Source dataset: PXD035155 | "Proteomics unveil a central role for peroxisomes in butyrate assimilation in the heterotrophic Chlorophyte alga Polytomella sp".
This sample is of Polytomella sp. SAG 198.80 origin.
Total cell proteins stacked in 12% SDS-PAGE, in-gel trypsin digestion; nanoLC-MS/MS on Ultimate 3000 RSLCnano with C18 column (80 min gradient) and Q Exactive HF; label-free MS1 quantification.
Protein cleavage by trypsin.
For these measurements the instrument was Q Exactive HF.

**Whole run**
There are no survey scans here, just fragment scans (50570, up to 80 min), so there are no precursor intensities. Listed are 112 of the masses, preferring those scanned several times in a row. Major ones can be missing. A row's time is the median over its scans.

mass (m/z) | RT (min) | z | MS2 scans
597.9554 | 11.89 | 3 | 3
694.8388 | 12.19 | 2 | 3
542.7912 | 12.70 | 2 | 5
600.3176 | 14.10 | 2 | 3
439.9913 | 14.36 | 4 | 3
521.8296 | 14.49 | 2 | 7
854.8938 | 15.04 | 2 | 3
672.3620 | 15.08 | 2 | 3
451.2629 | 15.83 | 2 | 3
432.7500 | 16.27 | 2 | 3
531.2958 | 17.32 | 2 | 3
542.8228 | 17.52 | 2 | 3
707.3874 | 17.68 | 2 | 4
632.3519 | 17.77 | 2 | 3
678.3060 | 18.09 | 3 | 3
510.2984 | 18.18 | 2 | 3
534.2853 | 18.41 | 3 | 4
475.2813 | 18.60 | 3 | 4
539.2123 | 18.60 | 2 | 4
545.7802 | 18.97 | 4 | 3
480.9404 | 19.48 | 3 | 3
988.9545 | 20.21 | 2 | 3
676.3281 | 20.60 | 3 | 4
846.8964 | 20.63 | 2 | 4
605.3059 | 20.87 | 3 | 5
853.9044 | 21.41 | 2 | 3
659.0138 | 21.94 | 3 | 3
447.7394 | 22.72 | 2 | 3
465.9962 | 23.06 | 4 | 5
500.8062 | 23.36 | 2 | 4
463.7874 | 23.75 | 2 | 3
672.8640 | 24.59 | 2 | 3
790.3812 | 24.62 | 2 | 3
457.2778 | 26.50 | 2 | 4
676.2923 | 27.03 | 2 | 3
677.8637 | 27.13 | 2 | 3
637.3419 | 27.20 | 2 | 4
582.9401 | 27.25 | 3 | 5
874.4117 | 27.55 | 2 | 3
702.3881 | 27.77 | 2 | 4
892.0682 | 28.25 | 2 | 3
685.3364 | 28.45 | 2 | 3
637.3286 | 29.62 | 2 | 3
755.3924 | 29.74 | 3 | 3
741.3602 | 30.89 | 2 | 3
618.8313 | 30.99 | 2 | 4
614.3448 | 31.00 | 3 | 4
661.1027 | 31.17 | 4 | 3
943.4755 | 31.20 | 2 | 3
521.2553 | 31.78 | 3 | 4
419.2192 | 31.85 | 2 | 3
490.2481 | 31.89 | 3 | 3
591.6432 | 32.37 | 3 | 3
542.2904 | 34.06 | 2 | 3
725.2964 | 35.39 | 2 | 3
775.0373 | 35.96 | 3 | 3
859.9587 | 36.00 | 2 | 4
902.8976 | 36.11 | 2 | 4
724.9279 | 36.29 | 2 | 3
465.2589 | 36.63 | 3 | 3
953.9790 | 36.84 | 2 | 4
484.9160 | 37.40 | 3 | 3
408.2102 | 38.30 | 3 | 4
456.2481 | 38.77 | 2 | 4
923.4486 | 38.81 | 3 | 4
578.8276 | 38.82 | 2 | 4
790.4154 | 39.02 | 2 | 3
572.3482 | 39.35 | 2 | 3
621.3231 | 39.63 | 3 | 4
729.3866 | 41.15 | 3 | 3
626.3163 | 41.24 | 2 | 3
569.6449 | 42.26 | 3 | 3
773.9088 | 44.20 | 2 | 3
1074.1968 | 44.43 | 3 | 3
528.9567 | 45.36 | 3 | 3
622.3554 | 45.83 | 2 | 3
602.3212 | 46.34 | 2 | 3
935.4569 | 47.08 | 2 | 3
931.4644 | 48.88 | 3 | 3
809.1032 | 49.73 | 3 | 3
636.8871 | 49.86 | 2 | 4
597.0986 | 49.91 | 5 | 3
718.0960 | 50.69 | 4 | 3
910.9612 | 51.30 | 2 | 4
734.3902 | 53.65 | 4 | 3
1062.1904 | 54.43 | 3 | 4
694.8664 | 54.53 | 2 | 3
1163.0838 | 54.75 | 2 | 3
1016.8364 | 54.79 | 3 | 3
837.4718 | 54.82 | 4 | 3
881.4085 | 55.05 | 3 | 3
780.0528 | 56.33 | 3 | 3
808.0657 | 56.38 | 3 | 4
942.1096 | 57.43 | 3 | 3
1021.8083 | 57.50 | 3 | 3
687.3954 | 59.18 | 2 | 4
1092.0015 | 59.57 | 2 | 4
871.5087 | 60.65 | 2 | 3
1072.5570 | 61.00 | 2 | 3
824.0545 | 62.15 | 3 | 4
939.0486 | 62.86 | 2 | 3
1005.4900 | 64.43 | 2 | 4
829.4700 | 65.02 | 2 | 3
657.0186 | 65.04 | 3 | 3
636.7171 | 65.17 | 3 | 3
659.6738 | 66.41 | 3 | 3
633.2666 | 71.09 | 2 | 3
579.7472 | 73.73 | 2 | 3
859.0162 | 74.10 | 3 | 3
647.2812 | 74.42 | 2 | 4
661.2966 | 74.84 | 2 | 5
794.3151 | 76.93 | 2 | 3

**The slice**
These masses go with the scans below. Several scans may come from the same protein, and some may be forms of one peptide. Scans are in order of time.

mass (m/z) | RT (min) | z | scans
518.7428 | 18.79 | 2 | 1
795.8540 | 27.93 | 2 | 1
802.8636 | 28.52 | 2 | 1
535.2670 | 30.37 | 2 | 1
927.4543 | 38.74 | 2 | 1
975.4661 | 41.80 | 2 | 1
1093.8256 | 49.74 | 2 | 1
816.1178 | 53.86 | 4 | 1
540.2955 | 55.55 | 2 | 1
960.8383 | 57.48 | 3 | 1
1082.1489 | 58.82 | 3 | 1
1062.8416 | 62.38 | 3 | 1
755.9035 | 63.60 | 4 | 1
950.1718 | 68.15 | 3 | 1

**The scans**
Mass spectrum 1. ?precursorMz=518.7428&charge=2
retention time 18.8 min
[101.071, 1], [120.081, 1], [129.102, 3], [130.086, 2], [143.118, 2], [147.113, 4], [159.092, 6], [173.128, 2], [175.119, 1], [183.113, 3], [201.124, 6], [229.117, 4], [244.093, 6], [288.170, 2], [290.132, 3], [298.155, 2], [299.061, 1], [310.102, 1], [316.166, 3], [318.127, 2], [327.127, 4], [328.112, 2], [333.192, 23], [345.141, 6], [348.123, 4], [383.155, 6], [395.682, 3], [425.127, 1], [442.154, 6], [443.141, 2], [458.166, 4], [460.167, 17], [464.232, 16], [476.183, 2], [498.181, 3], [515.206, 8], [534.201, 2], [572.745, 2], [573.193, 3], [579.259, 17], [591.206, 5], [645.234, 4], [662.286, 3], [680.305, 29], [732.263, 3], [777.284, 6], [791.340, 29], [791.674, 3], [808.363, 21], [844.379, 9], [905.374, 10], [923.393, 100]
Sequence: IDQTDMWK, firm
Source protein: Acetohydroxy-acid reductoisomerase (PPAR00522_LOCUS1196, A0A7S0UNF4, Polytomella parva)
Matched peaks:
101.071 → imm Q
129.102 → y1-18
130.086 → y1-17
147.113 → y1
159.092 → imm W
201.124 → a2
229.117 → b2
244.093 → internal DQ
290.132 → y4^2+
316.166 → y2-17
318.127 → internal MW
327.127 → internal DQT-18
333.192 → y2
345.141 → internal DQT
348.123 → internal TDM
395.682 → y6-18^2+
460.167 → internal DQTD
464.232 → y3
476.183 → internal QTDM
534.201 → internal TDMW
579.259 → y4
680.305 → y5
791.340 → y6-17
808.363 → y6
905.374 → y7-18
923.393 → y7

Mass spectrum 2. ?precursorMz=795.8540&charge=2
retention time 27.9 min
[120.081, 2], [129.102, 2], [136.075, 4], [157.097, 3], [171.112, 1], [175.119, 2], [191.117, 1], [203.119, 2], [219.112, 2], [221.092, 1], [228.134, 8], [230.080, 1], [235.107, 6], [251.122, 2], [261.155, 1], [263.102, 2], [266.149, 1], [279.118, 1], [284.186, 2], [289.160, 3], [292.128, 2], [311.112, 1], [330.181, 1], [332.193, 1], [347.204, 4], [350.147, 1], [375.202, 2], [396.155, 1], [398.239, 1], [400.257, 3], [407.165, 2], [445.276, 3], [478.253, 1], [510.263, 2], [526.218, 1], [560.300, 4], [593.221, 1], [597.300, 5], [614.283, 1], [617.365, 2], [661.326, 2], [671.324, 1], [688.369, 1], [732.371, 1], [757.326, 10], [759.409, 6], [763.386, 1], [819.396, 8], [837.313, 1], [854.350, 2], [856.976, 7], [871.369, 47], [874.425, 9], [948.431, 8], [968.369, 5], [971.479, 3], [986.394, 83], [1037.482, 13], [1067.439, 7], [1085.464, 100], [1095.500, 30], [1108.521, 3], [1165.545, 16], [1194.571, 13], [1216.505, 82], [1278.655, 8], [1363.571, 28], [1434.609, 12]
Sequence: GVAFMVDNC[Carbamidomethyl]SYTAR, firm
Source protein: Acetohydroxy-acid reductoisomerase (PPAR00522_LOCUS1196, A0A7S0UNF4, Polytomella parva)
Matched peaks:
120.081 → imm F
129.102 → a2
136.075 → imm Y
157.097 → b2
171.112 → internal VA
175.119 → y1
191.117 → internal AF-28
219.112 → internal AF
228.134 → b3
347.204 → y3
375.202 → b4
510.263 → y4
597.300 → y5
757.326 → y6
854.350 → y7-17
871.369 → y7
986.394 → y8
1085.464 → y9
1216.505 → y10
1363.571 → y11
1434.609 → y12

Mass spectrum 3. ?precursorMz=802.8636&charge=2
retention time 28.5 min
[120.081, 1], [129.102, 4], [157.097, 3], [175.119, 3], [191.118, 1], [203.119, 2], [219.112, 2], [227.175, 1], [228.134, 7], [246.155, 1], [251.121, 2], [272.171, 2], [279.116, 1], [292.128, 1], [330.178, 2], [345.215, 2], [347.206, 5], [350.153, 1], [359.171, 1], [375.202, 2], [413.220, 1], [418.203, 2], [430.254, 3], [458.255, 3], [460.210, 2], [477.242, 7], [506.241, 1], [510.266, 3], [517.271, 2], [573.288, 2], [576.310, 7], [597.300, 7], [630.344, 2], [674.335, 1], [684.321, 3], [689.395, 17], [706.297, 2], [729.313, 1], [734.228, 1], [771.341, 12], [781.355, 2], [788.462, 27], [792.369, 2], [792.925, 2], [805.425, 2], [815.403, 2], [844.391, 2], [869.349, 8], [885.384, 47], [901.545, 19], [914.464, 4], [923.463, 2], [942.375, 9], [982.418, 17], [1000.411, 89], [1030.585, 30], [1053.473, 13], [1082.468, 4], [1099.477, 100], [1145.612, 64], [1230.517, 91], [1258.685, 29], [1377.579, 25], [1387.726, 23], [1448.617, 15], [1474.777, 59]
Compared with scan 2, this peptide measures about 14.02 Da heavier. The peaks in common include that scan's b2, b3, b4, y1, y3, y4 and y5. Moved by the same mass: scan 2's y6 to 771.341, y7 to 885.384, y8 to 1000.411, y9 to 1099.477, y10 to 1230.517.
Sequence: GVAFMVDNC[Propionamide]SYTAR, good
Source protein: Acetohydroxy-acid reductoisomerase (PPAR00522_LOCUS1196, A0A7S0UNF4, Polytomella parva)
Matched peaks:
120.081 → imm F
129.102 → a2
157.097 → b2
175.119 → y1
191.118 → internal AF-28
219.112 → internal AF
228.134 → b3
246.155 → y2
251.121 → internal FM-28
279.116 → internal FM
330.178 → y3-17
347.206 → y3
350.153 → internal AFM
375.202 → b4
506.241 → b5
510.266 → y4
597.300 → y5
771.341 → y6
885.384 → y7
1000.411 → y8
1099.477 → y9
1230.517 → y10
1377.579 → y11
1448.617 → y12

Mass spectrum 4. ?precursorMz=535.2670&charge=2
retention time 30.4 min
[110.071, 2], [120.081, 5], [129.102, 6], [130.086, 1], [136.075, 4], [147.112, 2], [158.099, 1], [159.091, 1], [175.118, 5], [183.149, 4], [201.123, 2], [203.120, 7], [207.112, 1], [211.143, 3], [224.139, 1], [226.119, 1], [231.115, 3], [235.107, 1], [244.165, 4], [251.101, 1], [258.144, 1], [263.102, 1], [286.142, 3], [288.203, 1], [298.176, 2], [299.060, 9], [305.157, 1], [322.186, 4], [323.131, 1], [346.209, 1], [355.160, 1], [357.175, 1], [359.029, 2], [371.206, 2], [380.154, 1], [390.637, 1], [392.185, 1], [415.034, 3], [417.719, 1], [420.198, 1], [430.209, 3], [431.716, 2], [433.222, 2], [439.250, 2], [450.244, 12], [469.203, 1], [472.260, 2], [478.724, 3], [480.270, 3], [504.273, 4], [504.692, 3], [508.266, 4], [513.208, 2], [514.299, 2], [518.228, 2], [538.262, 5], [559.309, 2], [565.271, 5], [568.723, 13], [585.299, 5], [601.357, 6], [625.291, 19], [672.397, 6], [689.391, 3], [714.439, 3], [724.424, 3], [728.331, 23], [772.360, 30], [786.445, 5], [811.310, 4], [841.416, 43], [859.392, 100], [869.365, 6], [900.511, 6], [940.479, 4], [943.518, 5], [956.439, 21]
Sequence: LPSFSSEFR, firm
Source protein: Uncharacterized protein (PPAR00522_LOCUS15296, A0A7S0V633, Polytomella parva)
Matched peaks:
120.081 → imm F
175.118 → y1
183.149 → a2
207.112 → internal SF-28
211.143 → b2
235.107 → internal SF
298.176 → b3
305.157 → y2-17
322.186 → y2
433.222 → y3-18
478.724 → y8^2+
538.262 → y4
625.291 → y5
772.360 → y6
859.392 → y7
956.439 → y8

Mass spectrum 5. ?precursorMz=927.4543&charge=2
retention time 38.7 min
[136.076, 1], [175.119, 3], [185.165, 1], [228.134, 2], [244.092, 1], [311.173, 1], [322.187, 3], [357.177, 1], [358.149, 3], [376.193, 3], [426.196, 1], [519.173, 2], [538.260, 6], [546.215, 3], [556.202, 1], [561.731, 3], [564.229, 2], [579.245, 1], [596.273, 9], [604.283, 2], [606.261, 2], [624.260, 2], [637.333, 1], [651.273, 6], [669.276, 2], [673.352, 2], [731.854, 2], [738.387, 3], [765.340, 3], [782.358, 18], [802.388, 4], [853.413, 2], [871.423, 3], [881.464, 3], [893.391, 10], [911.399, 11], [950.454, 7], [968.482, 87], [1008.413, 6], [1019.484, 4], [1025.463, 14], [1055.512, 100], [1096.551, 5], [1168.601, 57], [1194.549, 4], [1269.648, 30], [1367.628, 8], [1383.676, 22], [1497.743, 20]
Sequence: INENNTLSPSFVSEFR, firm
Source protein: Uncharacterized protein (PPAR00522_LOCUS15296, A0A7S0V633, Polytomella parva)
Matched peaks:
175.119 → y1
228.134 → b2
244.092 → internal NE
322.187 → y2
357.177 → b3
538.260 → y4
637.333 → y5
669.276 → b6-17
782.358 → b7-17
853.413 → y7-18
871.423 → y7
968.482 → y8
1055.512 → y9
1168.601 → y10
1269.648 → y11
1383.676 → y12
1497.743 → y13

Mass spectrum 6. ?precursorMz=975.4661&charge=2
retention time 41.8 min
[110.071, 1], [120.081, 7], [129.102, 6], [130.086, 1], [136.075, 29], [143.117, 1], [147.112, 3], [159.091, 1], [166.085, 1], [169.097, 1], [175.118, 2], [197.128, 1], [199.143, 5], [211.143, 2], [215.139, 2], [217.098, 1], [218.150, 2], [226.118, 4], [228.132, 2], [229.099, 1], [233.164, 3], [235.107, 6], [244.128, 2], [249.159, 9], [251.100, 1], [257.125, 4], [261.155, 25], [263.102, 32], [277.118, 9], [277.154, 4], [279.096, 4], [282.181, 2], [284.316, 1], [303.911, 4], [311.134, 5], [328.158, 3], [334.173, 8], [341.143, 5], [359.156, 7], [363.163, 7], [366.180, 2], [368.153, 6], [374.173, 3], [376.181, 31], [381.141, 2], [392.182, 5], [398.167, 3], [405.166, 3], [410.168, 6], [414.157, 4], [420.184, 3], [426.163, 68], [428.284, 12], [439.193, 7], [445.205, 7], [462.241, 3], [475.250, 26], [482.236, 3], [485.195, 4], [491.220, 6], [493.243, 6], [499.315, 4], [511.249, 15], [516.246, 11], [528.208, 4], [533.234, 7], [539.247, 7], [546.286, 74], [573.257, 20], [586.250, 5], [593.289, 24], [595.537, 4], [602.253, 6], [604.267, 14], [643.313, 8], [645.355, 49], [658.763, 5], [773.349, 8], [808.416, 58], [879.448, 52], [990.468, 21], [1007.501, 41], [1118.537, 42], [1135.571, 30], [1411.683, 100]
Sequence: FDYIFEQQAYVAVDNK, firm
Source protein: Acetohydroxy-acid reductoisomerase (PPAR00522_LOCUS1196, A0A7S0UNF4, Polytomella parva)
Matched peaks:
120.081 → imm F
129.102 → y1-18
130.086 → y1-17
136.075 → imm Y
147.112 → y1
235.107 → a2
244.128 → y2-17
249.159 → internal YI-28
251.100 → internal DY-28
257.125 → internal QQ
261.155 → y2
263.102 → b2
277.118 → internal FE
277.154 → internal YI
279.096 → internal DY
328.158 → internal QQA
334.173 → internal AYV
359.156 → y3-17
363.163 → internal QAY
376.181 → y3
392.182 → internal DYI
398.167 → a3
426.163 → b3
475.250 → y4
491.220 → internal QQAY
533.234 → internal FEQQ
539.247 → b4
546.286 → y5
645.355 → y6
808.416 → y7
879.448 → y8
1118.537 → y10-17
1135.571 → y10
1411.683 → y12

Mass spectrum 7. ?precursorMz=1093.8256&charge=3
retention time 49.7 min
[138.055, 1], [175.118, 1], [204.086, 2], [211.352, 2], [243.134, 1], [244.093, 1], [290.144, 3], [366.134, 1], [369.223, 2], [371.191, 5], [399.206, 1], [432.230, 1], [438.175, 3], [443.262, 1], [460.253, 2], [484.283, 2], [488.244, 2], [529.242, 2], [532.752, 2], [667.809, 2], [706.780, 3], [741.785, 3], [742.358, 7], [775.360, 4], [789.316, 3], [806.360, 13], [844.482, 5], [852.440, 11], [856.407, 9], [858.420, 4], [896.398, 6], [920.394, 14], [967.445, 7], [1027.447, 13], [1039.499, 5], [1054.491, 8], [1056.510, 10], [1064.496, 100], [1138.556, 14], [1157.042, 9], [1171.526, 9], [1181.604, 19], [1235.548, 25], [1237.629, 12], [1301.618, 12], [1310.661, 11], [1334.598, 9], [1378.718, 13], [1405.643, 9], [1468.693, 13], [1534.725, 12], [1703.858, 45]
Sequence: ENGHPYSEIC[Carbamidomethyl]NESIIEAVDSLNPYM[Oxidation]HSR as its M+2 isotope, good
Source protein: Acetohydroxy-acid reductoisomerase (PPAR00522_LOCUS1196, A0A7S0UNF4, Polytomella parva)
Matched peaks:
175.118 → y1
244.093 → b2
399.206 → y3
438.175 → b4
667.809 → y11^2+
706.780 → b12-18^2+
742.358 → y6-64
806.360 → y6
856.407 → y7-64
920.394 → y7
1027.447 → b9
1235.548 → y10
1334.598 → y11
1405.643 → y12
1534.725 → y13

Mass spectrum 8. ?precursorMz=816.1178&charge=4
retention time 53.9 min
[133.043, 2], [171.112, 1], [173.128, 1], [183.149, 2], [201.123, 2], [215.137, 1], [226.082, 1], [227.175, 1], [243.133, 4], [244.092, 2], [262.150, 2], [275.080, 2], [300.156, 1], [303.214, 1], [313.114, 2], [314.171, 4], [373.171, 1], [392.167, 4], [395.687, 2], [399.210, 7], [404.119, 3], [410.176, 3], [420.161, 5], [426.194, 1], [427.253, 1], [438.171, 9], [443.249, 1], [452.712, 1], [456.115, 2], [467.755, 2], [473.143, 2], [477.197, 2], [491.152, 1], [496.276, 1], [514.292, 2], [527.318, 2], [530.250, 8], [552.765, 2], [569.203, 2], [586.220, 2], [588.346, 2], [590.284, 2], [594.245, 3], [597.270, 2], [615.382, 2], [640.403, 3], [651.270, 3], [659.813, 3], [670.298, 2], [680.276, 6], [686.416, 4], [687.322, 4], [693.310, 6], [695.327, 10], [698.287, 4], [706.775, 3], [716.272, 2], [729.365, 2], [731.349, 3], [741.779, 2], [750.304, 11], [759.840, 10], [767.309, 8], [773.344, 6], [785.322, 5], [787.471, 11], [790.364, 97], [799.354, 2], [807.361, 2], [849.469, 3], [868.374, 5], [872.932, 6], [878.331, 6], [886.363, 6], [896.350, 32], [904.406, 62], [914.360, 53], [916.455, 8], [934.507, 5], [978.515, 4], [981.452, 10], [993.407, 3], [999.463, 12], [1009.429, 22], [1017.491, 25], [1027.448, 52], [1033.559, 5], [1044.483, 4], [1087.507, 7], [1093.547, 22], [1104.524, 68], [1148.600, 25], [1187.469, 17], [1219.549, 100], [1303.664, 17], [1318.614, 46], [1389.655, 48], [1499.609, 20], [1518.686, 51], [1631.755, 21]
Sequence: ENGHPYSEIC[Carbamidomethyl]NESIIEAVDSLNPYMHSR, firm
Source protein: Acetohydroxy-acid reductoisomerase (PPAR00522_LOCUS1196, A0A7S0UNF4, Polytomella parva)
Matched peaks:
133.043 → imm C(cam)
171.112 → internal AV
173.128 → internal SI-28
201.123 → internal SI
215.137 → internal EI-28
226.082 → b2-18
227.175 → internal II
243.133 → internal EI
244.092 → b2
262.150 → y2
275.080 → internal C[Carbamidomethyl]N
300.156 → internal EAV
314.171 → internal IEA
373.171 → internal AVDS
395.687 → y6^2+
399.210 → y3
410.176 → a4
420.161 → b4-18
427.253 → internal IIEA
438.171 → b4
443.249 → internal ESII
452.712 → y7^2+
477.197 → internal PYSE
491.152 → internal C[Carbamidomethyl]NES
530.250 → y4
552.765 → y9^2+
590.284 → internal PYSEI
594.245 → b10^2+
651.270 → b11^2+
659.813 → y11^2+
680.276 → b6-18
693.310 → y5
695.327 → y12^2+
698.287 → b6
706.775 → b12-18^2+
750.304 → b13-18^2+
759.840 → y13^2+
767.309 → b7-18
773.344 → y6-17
785.322 → b7
790.364 → y6
872.932 → y15^2+
886.363 → a8
896.350 → b8-18
904.406 → y7
914.360 → b8
916.455 → y16^2+
1009.429 → b9-18
1017.491 → y8
1027.448 → b9
1087.507 → y9-17
1104.524 → y9
1187.469 → b10
1219.549 → y10
1318.614 → y11
1389.655 → y12
1518.686 → y13

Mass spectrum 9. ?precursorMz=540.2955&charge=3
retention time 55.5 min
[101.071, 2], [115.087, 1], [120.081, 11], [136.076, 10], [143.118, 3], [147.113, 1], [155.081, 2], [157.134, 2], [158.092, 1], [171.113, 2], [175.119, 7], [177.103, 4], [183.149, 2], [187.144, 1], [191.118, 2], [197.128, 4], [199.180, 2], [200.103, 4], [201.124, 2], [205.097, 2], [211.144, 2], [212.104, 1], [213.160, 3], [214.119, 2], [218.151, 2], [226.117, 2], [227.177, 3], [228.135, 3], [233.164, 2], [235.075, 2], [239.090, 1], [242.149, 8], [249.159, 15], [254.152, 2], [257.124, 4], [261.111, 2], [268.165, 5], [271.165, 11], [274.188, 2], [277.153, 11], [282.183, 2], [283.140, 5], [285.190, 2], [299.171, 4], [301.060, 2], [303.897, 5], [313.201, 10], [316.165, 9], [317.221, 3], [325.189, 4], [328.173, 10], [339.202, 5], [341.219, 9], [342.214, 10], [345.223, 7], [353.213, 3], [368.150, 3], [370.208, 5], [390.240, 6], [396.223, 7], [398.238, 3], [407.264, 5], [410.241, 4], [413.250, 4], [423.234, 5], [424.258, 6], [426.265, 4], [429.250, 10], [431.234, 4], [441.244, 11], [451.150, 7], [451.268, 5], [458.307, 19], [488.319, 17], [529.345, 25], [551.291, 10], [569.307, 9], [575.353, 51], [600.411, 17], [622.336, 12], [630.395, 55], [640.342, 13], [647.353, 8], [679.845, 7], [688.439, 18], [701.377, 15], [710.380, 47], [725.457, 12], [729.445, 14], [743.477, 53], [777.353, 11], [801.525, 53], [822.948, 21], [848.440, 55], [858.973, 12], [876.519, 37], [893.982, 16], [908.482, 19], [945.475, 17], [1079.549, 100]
Sequence: QSFLDEGVLTALAVR, firm
Source protein: Uncharacterized protein (PPAR00522_LOCUS15296, A0A7S0V633, Polytomella parva)
Matched peaks:
101.071 → a1
120.081 → imm F
158.092 → y1-17
175.119 → y1
274.188 → y2
345.223 → y3
458.307 → y4
529.345 → y5
630.395 → y6
743.477 → y7
Likely interfering peptide: GFFEGLLGLK [z=2] - y1 147.113, b2 205.097, y3 317.221, y6 600.411, y7 729.445, y8 876.519

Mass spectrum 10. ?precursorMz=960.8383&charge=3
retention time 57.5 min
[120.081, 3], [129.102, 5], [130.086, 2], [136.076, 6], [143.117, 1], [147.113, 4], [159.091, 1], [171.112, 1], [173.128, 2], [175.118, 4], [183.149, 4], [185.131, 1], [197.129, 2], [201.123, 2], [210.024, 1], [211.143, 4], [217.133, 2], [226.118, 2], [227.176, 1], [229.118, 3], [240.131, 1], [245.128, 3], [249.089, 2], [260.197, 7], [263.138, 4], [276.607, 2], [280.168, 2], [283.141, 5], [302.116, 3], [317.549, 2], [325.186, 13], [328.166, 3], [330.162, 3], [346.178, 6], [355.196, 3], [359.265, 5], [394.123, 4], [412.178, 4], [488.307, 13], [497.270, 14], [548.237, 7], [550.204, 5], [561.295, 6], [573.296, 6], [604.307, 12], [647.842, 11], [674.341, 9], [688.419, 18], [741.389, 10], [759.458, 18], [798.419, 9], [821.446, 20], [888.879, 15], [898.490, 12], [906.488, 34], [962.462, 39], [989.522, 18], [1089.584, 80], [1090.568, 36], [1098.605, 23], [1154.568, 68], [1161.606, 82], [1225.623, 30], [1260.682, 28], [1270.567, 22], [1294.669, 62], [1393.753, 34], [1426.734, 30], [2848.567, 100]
Sequence: GDKPVPINPFTAGVYVATM[Oxidation]M[Oxidation]ATVEVLK, firm
Source protein: Acetohydroxy-acid reductoisomerase (PPAR00522_LOCUS1196, A0A7S0UNF4, Polytomella parva)
Matched peaks:
120.081 → imm F
129.102 → y1-18
130.086 → y1-17
136.076 → imm Y
147.113 → y1
240.131 → b5-18^2+
260.197 → y2
283.141 → b3-18
325.186 → internal PIN
328.166 → internal PFT-18
346.178 → internal PFT
359.265 → y3
488.307 → y4
497.270 → b5
604.307 → y11-18^2+
647.842 → b13^2+
688.419 → y6
759.458 → y7
821.446 → b8
906.488 → y8
1154.568 → y10
1225.623 → y11
1260.682 → y12-64
1294.669 → b13
1393.753 → b14

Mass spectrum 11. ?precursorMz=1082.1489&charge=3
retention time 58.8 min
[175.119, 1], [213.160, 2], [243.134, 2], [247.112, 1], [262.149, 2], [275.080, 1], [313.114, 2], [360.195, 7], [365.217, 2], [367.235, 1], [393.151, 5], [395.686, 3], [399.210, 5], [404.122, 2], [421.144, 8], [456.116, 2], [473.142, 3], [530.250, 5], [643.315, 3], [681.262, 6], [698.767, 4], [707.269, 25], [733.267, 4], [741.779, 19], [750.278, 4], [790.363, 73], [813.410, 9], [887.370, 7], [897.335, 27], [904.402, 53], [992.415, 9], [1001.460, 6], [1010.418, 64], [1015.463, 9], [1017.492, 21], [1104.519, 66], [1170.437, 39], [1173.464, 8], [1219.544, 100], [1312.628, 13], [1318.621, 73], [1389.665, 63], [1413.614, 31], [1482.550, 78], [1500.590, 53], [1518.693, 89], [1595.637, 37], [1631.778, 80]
Relative to scan 8, this peptide measures about 17.02 Da lighter. The peaks in common include that scan's y6^2+, y7, y8, y9, y10, y11, y12 and y13. Shifted by that mass: scan 8's b4 to 421.144, b6 to 681.262, b8 to 897.335, b9 to 1010.418, b10 to 1170.437.
Sequence: EN[Ammonia-loss]GHPYSEIC[Carbamidomethyl]NESIIEAVDSLNPYMHSR, fair
Source protein: Acetohydroxy-acid reductoisomerase (PPAR00522_LOCUS1196, A0A7S0UNF4, Polytomella parva), if the peptide is right
Matched peaks:
175.119 → y1
243.134 → internal EI
262.149 → y2
275.080 → internal C[Carbamidomethyl]N
393.151 → a4
395.686 → y6^2+
399.210 → y3
404.122 → b4-17
421.144 → b4
530.250 → y4
681.262 → b6
698.767 → b12-17^2+
707.269 → b12^2+
741.779 → b13-18^2+
750.278 → b7-18
790.363 → y6
887.370 → y7-17
897.335 → b8
904.402 → y7
992.415 → b9-18
1010.418 → b9
1017.492 → y8
1104.519 → y9
1170.437 → b10
1219.544 → y10
1318.621 → y11
1389.665 → y12
1482.550 → b13-18
1518.693 → y13
1595.637 → b14-18
1631.778 → y14

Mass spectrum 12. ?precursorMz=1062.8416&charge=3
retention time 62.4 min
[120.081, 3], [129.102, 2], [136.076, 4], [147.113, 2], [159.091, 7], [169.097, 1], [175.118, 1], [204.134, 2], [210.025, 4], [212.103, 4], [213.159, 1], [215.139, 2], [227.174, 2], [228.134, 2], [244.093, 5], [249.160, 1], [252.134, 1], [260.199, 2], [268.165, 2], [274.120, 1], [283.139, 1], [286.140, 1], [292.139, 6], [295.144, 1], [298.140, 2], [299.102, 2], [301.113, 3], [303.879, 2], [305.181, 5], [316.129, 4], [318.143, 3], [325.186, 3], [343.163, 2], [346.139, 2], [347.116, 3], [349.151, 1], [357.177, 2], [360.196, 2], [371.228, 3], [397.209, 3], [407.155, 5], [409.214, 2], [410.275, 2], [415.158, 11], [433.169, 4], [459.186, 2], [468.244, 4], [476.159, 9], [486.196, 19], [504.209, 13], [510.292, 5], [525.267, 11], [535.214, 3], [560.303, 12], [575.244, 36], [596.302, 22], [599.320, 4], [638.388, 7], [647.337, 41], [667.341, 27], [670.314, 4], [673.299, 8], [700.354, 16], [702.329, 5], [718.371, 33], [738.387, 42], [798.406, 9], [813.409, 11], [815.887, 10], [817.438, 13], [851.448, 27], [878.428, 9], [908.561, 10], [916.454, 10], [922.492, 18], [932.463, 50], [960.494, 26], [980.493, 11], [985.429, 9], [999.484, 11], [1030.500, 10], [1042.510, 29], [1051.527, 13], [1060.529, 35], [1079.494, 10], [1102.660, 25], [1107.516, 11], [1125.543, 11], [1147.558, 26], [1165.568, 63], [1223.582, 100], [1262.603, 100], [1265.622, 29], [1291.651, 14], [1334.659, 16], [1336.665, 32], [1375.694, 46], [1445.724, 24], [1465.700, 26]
Sequence: [Gln->pyro-Glu]-QAYSAAYKPALDIC[Carbamidomethyl]WEIYQDVASGNEIK, firm
Source protein: Acetohydroxy-acid reductoisomerase (PPAR00522_LOCUS1196, A0A7S0UNF4, Polytomella parva)
Matched peaks:
129.102 → y1-18
136.076 → imm Y
147.113 → y1
159.091 → imm W
169.097 → internal PA
244.093 → internal QD
260.199 → y2
274.120 → internal IC[Carbamidomethyl]
286.140 → internal DVA
301.113 → internal GNE
316.129 → internal WE
318.143 → a3
343.163 → internal QDV
346.139 → b3
347.116 → internal C[Carbamidomethyl]W
357.177 → internal NEI
371.228 → y3-18
397.209 → internal PALD
407.155 → internal YQD
410.275 → internal KPAL
415.158 → b4-18
433.169 → b4
476.159 → internal C[Carbamidomethyl]WE
486.196 → b5-18
504.209 → b5
510.292 → internal PALDI
560.303 → y5
575.244 → b6
647.337 → y6
700.354 → y7-18
718.371 → y7
817.438 → y8
932.463 → y9
1042.510 → y10-18
1060.529 → y10
1147.558 → b11
1223.582 → y11
1262.603 → b12
1336.665 → y12
1375.694 → b13
1465.700 → y13

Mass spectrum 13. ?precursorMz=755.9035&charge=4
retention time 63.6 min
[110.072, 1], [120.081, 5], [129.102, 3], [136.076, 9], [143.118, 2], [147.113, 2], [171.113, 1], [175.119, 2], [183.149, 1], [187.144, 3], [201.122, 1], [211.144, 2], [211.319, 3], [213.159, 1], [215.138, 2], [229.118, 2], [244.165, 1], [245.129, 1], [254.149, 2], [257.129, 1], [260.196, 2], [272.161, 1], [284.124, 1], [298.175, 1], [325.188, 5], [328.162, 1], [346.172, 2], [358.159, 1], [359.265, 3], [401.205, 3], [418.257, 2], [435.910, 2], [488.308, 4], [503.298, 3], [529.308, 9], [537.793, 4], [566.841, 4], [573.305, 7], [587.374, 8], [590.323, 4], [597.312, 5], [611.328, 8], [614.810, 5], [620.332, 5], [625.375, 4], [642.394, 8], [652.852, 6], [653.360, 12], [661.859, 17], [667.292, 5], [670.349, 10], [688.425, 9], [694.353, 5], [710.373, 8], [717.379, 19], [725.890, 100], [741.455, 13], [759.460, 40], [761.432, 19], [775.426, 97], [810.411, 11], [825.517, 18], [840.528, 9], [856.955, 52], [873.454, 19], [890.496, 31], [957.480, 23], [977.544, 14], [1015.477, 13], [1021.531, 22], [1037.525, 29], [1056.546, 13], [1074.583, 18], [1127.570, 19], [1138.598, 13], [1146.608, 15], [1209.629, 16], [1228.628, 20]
Compared with scan 10, the neutral mass is about 140.09 Da heavier. The peaks in common include that scan's y1, y2, y3, y4, y6 and y7.
Sequence: RGDKPVPINPFTAGVYVATM[Oxidation]MATVEVLK, good / RGDKPVPINPFTAGVYVATMM[Oxidation]ATVEVLK, speculative
Source protein: Acetohydroxy-acid reductoisomerase (PPAR00522_LOCUS1196, A0A7S0UNF4, Polytomella parva)
Matched peaks (first sequence):
120.081 → imm F
129.102 → y1-18
136.076 → imm Y
143.118 → internal VA-28
147.113 → y1
171.113 → internal VA
183.149 → internal PI-28
201.122 → internal TV
211.144 → internal PI
213.159 → internal VL
229.118 → internal VE
245.129 → internal PF
254.149 → internal VAT-18
260.196 → y2
272.161 → internal VAT
325.188 → internal PIN
359.265 → y3
401.205 → internal ATVE
488.308 → y4
573.305 → internal PFTAGV
587.374 → y5
625.375 → a6
652.852 → b12-18^2+
653.360 → b6
661.859 → b12^2+
688.425 → y6
717.379 → b14-17^2+
725.890 → b14^2+
741.455 → y7-18
759.460 → y7
775.426 → b15^2+
856.955 → b16^2+
890.496 → y8
977.544 → b9
1037.525 → y9
1074.583 → y10-64
1127.570 → y21-17^2+
1138.598 → y10
1209.629 → y11

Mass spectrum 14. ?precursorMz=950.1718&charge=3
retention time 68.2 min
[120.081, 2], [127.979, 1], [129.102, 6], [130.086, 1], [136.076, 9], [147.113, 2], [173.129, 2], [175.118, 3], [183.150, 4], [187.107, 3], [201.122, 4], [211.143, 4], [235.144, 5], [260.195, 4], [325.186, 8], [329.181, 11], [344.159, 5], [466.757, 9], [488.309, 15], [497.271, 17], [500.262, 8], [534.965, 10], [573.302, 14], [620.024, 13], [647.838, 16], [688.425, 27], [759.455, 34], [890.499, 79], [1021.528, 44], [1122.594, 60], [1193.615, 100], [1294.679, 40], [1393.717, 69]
Against scan 10, this peptide measures about 32.00 Da lighter. The peaks in common include that scan's b5, b13, b13^2+, y1, y2, y4, y6 and y7. Shifted by that mass: scan 10's y10 to 1122.594, y11 to 1193.615.
Sequence: GDKPVPINPFTAGVYVATMMATVEVLK, good
Source protein: Acetohydroxy-acid reductoisomerase (PPAR00522_LOCUS1196, A0A7S0UNF4, Polytomella parva)
Matched peaks:
120.081 → imm F
129.102 → y1-18
130.086 → y1-17
136.076 → imm Y
147.113 → y1
173.129 → internal TV-28
183.150 → internal PI-28
201.122 → internal TV
211.143 → internal PI
260.195 → y2
325.186 → internal PIN
329.181 → internal TAGV
488.309 → y4
497.271 → b5
573.302 → internal PFTAGV
647.838 → b13^2+
688.425 → y6
759.455 → y7
890.499 → y8
1021.528 → y9
1122.594 → y10
1193.615 → y11
1294.679 → b13

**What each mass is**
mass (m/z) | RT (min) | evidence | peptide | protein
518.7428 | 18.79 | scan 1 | IDQTDMWK | Acetohydroxy-acid reductoisomerase (A0A7S0UNF4)
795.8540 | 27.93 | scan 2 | GVAFMVDNC[Carbamidomethyl]SYTAR | Acetohydroxy-acid reductoisomerase (A0A7S0UNF4)
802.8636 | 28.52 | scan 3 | GVAFMVDNC[Propionamide]SYTAR | Acetohydroxy-acid reductoisomerase (A0A7S0UNF4)
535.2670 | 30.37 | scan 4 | LPSFSSEFR | Uncharacterized protein (A0A7S0V633)
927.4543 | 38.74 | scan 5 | INENNTLSPSFVSEFR | Uncharacterized protein (A0A7S0V633)
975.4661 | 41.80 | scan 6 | FDYIFEQQAYVAVDNK | Acetohydroxy-acid reductoisomerase (A0A7S0UNF4)
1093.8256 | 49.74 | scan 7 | ENGHPYSEIC[Carbamidomethyl]NESIIEAVDSLNPYM[Oxidation]HSR as its M+2 isotope | Acetohydroxy-acid reductoisomerase (A0A7S0UNF4)
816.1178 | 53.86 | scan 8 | ENGHPYSEIC[Carbamidomethyl]NESIIEAVDSLNPYMHSR | Acetohydroxy-acid reductoisomerase (A0A7S0UNF4)
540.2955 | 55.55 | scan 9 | QSFLDEGVLTALAVR | Uncharacterized protein (A0A7S0V633)
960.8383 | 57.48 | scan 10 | GDKPVPINPFTAGVYVATM[Oxidation]M[Oxidation]ATVEVLK | Acetohydroxy-acid reductoisomerase (A0A7S0UNF4)
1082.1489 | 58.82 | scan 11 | EN[Ammonia-loss]GHPYSEIC[Carbamidomethyl]NESIIEAVDSLNPYMHSR (uncertain) | Acetohydroxy-acid reductoisomerase (A0A7S0UNF4), if the peptide is right
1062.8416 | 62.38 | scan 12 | [Gln->pyro-Glu]-QAYSAAYKPALDIC[Carbamidomethyl]WEIYQDVASGNEIK | Acetohydroxy-acid reductoisomerase (A0A7S0UNF4)
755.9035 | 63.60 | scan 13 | RGDKPVPINPFTAGVYVATM[Oxidation]MATVEVLK (site uncertain) | Acetohydroxy-acid reductoisomerase (A0A7S0UNF4)
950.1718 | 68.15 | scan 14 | GDKPVPINPFTAGVYVATMMATVEVLK | Acetohydroxy-acid reductoisomerase (A0A7S0UNF4)

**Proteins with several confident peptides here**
- Scans 1, 2, 3, 6, 7, 8, 10, 12, 13 and 14: 7 peptides of Acetohydroxy-acid reductoisomerase (PPAR00522_LOCUS1196, A0A7S0UNF4, Polytomella parva). These scans cover residues 349-376, 393-400, 409-478 and 488-503 of its 560 residues. Scan 11 may belong here too.
- Scans 4, 5 and 9: 3 peptides of Uncharacterized protein (PPAR00522_LOCUS15296, A0A7S0V633, Polytomella parva). These scans cover residues 15-29, 35-43 and 95-110 of its 164 residues.